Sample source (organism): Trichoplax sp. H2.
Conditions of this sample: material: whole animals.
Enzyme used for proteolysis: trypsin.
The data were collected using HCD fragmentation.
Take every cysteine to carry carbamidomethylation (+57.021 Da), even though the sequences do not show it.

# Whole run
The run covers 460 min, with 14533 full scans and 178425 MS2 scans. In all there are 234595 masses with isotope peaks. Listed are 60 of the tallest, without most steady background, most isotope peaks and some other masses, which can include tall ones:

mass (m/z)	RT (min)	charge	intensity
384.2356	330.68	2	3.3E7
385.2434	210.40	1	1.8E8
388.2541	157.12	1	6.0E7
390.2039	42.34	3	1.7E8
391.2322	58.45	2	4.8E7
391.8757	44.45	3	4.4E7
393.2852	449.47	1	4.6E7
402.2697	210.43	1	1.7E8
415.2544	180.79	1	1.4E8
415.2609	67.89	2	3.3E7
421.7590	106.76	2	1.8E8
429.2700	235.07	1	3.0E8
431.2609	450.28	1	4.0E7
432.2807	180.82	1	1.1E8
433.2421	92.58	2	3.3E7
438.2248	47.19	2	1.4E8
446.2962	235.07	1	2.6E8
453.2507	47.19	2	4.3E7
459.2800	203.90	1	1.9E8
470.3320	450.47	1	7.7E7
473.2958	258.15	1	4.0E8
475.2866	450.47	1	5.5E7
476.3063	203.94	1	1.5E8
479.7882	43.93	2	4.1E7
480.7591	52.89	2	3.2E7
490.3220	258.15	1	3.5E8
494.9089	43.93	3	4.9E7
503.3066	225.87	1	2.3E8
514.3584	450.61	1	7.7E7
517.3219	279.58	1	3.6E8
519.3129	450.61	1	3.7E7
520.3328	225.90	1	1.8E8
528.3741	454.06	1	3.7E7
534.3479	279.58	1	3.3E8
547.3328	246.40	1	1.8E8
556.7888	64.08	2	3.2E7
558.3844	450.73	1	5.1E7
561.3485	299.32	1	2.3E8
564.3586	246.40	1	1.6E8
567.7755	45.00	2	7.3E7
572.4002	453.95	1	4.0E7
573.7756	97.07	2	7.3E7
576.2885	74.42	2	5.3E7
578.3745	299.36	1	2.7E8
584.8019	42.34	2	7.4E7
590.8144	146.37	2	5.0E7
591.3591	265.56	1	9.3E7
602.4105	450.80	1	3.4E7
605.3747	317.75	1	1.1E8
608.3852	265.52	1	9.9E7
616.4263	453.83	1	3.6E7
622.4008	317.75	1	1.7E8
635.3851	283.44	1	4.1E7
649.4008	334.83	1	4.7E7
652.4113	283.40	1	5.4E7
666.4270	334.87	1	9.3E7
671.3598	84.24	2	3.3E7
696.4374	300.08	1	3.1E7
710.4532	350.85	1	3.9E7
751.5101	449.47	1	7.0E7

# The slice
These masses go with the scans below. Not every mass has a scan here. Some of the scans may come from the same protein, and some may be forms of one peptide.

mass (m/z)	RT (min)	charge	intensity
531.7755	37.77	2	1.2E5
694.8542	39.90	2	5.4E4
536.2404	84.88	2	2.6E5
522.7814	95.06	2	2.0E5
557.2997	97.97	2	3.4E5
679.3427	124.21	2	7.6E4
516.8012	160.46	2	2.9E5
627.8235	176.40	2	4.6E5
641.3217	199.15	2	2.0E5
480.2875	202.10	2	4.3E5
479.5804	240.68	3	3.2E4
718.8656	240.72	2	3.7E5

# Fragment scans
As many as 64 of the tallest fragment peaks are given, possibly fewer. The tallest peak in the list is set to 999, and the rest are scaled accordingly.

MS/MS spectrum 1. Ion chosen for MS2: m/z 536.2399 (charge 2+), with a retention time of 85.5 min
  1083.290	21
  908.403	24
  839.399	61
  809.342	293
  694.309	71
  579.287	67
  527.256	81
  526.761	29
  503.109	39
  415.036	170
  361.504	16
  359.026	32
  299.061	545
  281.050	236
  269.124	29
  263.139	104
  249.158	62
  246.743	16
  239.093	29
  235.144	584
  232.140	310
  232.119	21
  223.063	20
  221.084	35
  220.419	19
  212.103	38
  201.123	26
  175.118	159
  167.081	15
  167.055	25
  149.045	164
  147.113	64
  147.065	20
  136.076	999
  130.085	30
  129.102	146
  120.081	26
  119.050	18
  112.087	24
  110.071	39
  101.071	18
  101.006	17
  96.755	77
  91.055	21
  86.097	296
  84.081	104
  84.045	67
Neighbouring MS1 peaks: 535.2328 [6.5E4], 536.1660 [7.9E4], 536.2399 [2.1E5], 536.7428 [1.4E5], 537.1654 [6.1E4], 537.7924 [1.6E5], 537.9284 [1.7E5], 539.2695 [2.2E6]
Peptide candidates:
- YVDDQFER (firm, 99%)
From: Septin (TRIADDRAFT_63948, B3RY64, Trichoplax adhaerens)
Ion assignments: 175.118: y1, 579.287: y4, 694.309: y5, 809.342: y6, 908.403: y7, 263.139: b2, 235.144: a2, 84.045: imm E-H2O, 101.071: imm Q, 112.087: imm R-NH3, 120.081: imm F, 136.076: imm Y

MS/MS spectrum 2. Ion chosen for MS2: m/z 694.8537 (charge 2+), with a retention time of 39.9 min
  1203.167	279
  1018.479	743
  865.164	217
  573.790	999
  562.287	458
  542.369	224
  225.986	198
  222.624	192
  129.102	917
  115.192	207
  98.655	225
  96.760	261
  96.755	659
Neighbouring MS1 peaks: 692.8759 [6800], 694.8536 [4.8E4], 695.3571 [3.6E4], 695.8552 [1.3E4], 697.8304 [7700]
Peptide candidates: unidentified

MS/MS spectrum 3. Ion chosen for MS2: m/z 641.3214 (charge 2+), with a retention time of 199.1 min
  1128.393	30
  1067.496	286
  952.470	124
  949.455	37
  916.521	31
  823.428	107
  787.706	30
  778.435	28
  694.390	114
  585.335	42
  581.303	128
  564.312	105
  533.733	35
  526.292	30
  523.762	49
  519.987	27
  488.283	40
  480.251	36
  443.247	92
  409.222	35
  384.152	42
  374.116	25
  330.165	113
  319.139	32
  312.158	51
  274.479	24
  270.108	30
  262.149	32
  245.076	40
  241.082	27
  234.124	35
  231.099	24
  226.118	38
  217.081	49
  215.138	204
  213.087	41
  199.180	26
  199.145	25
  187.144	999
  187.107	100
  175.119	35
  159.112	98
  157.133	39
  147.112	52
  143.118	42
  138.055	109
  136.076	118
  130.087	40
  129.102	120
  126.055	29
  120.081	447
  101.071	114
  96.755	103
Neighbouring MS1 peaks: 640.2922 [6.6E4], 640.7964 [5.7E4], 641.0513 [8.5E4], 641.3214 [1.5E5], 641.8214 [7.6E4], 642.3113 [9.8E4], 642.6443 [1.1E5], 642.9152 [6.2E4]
Peptide candidates:
- TLDEEITAFSR (firm, 99%)
From: Septin (TRIADDRAFT_63948, B3RY64, Trichoplax adhaerens)
Ion assignments: 175.119: y1, 262.149: y2, 409.222: y3, 480.251: y4, 581.303: y5, 694.390: y6, 823.428: y7, 952.470: y8, 1067.496: y9, 215.138: b2, 330.165: b3, 312.158: b3-H2O, 187.144: a2, 217.081: int. DE-CO, 245.076: int. DE, 374.116: int. DEE, 120.081: imm F

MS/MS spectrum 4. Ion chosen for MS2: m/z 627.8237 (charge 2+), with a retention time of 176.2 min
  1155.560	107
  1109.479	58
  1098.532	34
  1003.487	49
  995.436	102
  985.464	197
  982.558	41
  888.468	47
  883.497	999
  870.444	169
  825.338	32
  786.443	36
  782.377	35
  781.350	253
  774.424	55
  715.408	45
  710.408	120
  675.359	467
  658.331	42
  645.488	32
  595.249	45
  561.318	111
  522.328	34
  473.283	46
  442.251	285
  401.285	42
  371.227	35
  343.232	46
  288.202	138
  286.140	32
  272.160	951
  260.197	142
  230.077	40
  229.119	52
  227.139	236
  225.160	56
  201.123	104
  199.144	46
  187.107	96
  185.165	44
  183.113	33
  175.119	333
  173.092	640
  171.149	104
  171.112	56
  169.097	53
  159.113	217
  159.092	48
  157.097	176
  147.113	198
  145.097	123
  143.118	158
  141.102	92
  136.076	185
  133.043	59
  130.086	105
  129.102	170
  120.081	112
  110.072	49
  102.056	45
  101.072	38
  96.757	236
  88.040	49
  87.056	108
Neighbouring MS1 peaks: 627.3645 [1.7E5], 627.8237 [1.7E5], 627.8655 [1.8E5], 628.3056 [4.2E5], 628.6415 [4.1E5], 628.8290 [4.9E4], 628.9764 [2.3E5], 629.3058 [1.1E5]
Peptide candidates:
- VGLDCSTYVLK (firm, 99%)
From: Septin (TRIADDRAFT_63948, B3RY64, Trichoplax adhaerens)
Ion assignments: 147.113: y1, 260.197: y2, 522.328: y4, 710.408: y6, 870.444: y7, 985.464: y8, 1098.532: y9, 1155.560: y10, 157.097: b2, 995.436: b9, 130.086: y1-NH3, 129.102: a2, 88.040: imm D, 133.043: imm C(cam), 136.076: imm Y
Looks chimeric with: SVLHNDDVDNVNCLIR/3 at m/z 628.30, with 175.119: y1, 187.107: b2, 288.202: y2, 401.285: y3, 561.318: y4, 675.359: y5, 774.424: y6, 781.350: b7, 888.468: y7, 1109.479: b10

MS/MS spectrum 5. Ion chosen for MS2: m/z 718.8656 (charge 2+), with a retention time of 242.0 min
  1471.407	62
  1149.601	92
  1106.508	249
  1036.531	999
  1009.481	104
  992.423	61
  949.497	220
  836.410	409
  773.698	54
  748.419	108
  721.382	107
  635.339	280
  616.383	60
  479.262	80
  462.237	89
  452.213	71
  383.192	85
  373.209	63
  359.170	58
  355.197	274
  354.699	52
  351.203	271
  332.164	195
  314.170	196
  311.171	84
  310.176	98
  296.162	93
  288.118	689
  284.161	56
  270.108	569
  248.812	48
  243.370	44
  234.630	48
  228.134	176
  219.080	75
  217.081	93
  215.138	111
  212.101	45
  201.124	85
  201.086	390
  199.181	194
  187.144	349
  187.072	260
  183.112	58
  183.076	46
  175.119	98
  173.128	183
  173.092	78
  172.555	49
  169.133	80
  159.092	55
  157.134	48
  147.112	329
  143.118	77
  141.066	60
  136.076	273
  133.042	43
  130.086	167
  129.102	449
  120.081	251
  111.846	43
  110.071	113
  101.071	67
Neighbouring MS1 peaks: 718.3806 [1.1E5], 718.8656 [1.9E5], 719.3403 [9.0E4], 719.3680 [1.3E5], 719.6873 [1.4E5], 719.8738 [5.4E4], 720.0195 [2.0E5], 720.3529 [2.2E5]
Peptide candidates:
- ADTISIDELQGFK (firm, 99%)
From: Septin (TRIADDRAFT_63948, B3RY64, Trichoplax adhaerens)
Ion assignments: 147.112: y1, 351.203: y3, 479.262: y4, 721.382: y6, 836.410: y7, 949.497: y8, 1036.531: y9, 1149.601: y10, 187.072: b2, 288.118: b3, 129.102: y1-H2O, 130.086: y1-NH3, 462.237: y4-NH3, 270.108: b3-H2O, 383.192: b4-H2O, 173.128: int. IS-CO, 183.112: int. IS-H2O, 187.144: int. TI-CO, 201.124: int. IS, 215.138: int. TI, 217.081: int. DT, 101.071: imm Q, 120.081: imm F

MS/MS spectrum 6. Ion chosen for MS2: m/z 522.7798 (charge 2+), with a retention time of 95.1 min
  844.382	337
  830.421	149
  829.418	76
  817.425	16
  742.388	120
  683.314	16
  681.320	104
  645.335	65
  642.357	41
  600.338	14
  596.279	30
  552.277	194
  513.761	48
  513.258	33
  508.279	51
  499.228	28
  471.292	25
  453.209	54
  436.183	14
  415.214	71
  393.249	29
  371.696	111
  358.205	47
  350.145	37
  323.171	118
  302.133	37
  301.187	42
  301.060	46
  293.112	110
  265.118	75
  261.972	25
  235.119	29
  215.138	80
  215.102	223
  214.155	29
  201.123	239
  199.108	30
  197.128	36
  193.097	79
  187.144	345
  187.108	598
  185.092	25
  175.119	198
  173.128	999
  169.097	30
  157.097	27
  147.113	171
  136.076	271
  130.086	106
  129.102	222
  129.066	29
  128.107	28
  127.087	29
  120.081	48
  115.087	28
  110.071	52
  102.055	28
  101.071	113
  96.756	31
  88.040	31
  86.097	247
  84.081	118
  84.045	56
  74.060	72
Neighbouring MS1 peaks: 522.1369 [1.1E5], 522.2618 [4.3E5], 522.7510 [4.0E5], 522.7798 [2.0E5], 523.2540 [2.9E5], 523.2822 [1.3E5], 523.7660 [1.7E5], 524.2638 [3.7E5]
Peptide candidates:
- TLTEEIGPGK (firm, 99%)
From: Methylated-DNA--protein-cysteine methyltransferase (TRIADDRAFT_55441, B3RUW8, Trichoplax adhaerens)
Ion assignments: 147.113: y1, 301.187: y3, 358.205: y4, 471.292: y5, 600.338: y6, 830.421: y8, 215.138: b2, 129.102: y1-H2O, 130.086: y1-NH3, 187.108: y2-NH3, 197.128: b2-H2O, 74.060: a1, 187.144: a2, 84.045: imm E-H2O, 84.081: imm K-NH3, 86.097: imm L/I, 102.055: imm E
Looks chimeric with: DVSPHDFVK/2 at m/z 522.26, with 215.102: b2, 302.133: b3, 393.249: y3, 508.279: y4, 645.335: y5, 742.388: y6, 829.418: y7

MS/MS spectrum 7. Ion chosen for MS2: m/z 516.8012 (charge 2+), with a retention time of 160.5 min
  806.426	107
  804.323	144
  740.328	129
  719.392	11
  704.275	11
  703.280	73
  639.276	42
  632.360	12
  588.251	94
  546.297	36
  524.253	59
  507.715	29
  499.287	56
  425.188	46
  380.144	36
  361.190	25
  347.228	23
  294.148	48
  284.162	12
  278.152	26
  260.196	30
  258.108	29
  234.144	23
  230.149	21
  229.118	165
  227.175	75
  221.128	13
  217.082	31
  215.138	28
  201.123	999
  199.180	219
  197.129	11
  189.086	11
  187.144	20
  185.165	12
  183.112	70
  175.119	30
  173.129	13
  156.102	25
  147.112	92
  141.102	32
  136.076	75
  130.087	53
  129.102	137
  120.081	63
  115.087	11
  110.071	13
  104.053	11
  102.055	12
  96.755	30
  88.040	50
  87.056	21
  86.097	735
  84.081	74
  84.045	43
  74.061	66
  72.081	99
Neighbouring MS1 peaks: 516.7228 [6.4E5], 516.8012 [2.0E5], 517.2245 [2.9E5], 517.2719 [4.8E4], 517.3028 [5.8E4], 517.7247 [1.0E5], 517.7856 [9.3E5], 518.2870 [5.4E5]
Peptide candidates:
- LLSSGLDLSK (firm, 99%)
From: Cytochrome P450 (TRIADDRAFT_25545, B3RX12, Trichoplax adhaerens)
Ion assignments: 147.112: y1, 234.144: y2, 347.228: y3, 632.360: y6, 719.392: y7, 806.426: y8, 227.175: b2, 129.102: y1-H2O, 130.087: y1-NH3, 199.180: a2, 84.081: imm K-NH3, 86.097: imm L/I, 88.040: imm D
Looks chimeric with: DLTDYMM(ox)K/2 at m/z 516.72, with 229.118: b2, 294.148: y2, 425.188: y3, 588.251: y4, 703.280: y5, 804.323: y6

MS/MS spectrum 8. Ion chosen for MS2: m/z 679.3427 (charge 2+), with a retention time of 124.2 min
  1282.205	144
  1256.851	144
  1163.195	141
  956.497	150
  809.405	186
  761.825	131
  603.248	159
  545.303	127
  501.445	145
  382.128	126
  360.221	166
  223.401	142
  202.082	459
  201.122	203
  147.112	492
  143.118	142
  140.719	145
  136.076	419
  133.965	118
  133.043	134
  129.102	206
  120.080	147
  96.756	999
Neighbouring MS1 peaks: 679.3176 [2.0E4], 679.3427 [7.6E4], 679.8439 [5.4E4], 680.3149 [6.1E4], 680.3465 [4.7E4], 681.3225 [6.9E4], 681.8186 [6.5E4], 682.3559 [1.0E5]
Peptide candidates: no peptide assigned

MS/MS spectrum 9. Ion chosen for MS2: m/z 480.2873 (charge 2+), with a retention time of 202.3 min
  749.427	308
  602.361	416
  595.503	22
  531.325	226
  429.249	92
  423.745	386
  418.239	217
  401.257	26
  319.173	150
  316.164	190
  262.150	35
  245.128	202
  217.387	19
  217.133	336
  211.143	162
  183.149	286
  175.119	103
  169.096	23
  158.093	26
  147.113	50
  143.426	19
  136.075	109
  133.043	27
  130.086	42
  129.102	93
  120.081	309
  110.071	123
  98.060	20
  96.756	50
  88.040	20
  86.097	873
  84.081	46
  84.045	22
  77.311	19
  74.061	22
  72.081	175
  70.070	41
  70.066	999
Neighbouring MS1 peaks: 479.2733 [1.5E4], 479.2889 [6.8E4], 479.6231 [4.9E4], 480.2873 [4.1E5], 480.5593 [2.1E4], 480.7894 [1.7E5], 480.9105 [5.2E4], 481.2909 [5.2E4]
Peptide candidates:
- LPFAIVGSR (firm, 99%)
From: Septin (TRIADDRAFT_63948, B3RY64, Trichoplax adhaerens)
Ion assignments: 175.119: y1, 262.150: y2, 319.173: y3, 418.239: y4, 531.325: y5, 602.361: y6, 749.427: y7, 423.745: y8²⁺, 211.143: b2, 429.249: b4, 158.093: y1-NH3, 245.128: y2-NH3, 183.149: a2, 316.164: int. PFA, 70.066: imm P, 72.081: imm V, 86.097: imm L/I, 120.081: imm F

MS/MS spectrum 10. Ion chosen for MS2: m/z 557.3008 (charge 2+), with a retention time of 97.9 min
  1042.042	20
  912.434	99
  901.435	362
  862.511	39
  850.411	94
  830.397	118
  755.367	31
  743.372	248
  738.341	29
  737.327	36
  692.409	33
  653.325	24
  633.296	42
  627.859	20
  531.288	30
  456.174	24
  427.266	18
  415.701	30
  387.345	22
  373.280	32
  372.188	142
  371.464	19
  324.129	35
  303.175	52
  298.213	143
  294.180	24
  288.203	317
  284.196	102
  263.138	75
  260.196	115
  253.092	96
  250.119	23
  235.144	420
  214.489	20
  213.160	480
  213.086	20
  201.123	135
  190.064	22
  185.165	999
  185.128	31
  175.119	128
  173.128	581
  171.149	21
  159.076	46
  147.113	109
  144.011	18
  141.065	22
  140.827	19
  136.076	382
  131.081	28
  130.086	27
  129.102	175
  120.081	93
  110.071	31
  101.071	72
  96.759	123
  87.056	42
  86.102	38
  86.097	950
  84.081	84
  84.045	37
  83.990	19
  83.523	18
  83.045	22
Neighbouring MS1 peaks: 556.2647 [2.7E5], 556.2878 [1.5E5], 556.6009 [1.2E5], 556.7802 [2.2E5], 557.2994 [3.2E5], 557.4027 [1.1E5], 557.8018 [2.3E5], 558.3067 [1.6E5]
Peptide candidates:
- LVASPDQDIR (firm, 98%)
From: Cytochrome P450 (TRIADDRAFT_25545, B3RX12, Trichoplax adhaerens)
Ion assignments: 175.119: y1, 288.203: y2, 531.288: y4, 743.372: y6, 372.188: y6²⁺, 830.397: y7, 415.701: y7²⁺, 901.435: y8, 213.160: b2, 284.196: b3, 185.165: a2, 131.081: int. AS-CO, 141.065: int. AS-H2O, 159.076: int. AS, 213.086: int. PD, 456.174: int. PDQD, 84.045: imm Q-NH3, 86.097: imm L/I, 101.071: imm Q

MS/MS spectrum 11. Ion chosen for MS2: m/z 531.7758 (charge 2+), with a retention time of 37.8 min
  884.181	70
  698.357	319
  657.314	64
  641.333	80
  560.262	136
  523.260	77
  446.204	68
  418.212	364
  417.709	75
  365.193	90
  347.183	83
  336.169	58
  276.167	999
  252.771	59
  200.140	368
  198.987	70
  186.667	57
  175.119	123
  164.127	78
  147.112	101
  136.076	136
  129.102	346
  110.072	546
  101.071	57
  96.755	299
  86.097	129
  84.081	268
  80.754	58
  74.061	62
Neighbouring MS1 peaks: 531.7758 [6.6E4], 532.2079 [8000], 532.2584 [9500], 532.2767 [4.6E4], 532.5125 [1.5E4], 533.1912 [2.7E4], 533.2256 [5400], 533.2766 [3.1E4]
Peptide candidates:
- NLHGLHDTR (firm, 99%)
From: Septin (TRIADDRAFT_63948, B3RY64, Trichoplax adhaerens)
Ion assignments: 175.119: y1, 276.167: y2, 641.333: y5, 698.357: y6, 418.212: y7²⁺, 365.193: b3, 347.183: b3-H2O, 200.140: a2, 523.260: precursor-NH3²⁺, 74.061: imm T, 86.097: imm L/I, 110.072: imm H

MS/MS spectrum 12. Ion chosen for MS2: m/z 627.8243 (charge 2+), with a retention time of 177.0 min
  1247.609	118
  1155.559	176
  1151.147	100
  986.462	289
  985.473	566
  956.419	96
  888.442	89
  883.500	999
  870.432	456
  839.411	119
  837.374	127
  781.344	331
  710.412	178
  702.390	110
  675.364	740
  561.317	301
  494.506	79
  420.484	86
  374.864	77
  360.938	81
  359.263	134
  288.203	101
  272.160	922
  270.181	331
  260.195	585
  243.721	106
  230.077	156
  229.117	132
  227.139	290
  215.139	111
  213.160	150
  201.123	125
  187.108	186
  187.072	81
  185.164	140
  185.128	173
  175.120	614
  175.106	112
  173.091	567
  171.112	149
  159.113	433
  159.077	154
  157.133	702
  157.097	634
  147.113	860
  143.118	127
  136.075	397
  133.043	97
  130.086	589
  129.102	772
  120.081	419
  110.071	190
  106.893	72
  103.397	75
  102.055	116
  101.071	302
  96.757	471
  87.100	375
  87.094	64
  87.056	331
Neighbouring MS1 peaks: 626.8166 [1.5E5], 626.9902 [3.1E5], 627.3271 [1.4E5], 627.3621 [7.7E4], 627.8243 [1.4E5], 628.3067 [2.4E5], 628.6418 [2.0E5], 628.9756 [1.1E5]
The same precursor as scan 4. Shared peaks include scan 4's b2, y1, y2, y6, y7, y8 and y10.
Peptide candidates:
- VGLDCSTYVLK (firm, 99%)
From: Septin (TRIADDRAFT_63948, B3RY64, Trichoplax adhaerens)
Ion assignments: 147.113: y1, 260.195: y2, 359.263: y3, 710.412: y6, 870.432: y7, 985.473: y8, 1155.559: y10, 157.097: b2, 270.181: b3, 130.086: y1-NH3, 129.102: a2, 133.043: imm C(cam), 136.075: imm Y

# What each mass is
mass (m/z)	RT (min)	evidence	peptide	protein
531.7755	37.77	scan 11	NLHGLHDTR	Septin (B3RY64)
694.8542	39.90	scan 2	not assigned	-
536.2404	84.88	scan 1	YVDDQFER	Septin (B3RY64)
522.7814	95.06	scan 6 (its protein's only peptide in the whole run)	TLTEEIGPGK	Methylated-DNA--protein-cysteine methyltransferase (B3RUW8) (rests on one peptide)
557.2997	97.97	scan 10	LVASPDQDIR	Cytochrome P450 (B3RX12)
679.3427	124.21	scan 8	not assigned	-
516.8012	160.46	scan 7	LLSSGLDLSK	Cytochrome P450 (B3RX12)
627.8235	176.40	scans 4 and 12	VGLDCSTYVLK	Septin (B3RY64)
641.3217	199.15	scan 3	TLDEEITAFSR	Septin (B3RY64)
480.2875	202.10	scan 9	LPFAIVGSR	Septin (B3RY64)
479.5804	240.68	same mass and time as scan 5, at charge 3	ADTISIDELQGFK	Septin (B3RY64)
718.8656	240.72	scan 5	ADTISIDELQGFK	Septin (B3RY64)

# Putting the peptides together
- Scans 1, 3, 4, 5, 9, 11 and 12: 6 peptides of Septin (TRIADDRAFT_63948, B3RY64, Trichoplax adhaerens). These scans cover residues 79-89, 121-128, 140-148, 187-199, 234-242 and 386-396 of its 410 residues.
- Scans 7 and 10: 2 peptides of Cytochrome P450 (TRIADDRAFT_25545, B3RX12, Trichoplax adhaerens). These scans cover residues 266-275 and 489-498 of its 505 residues.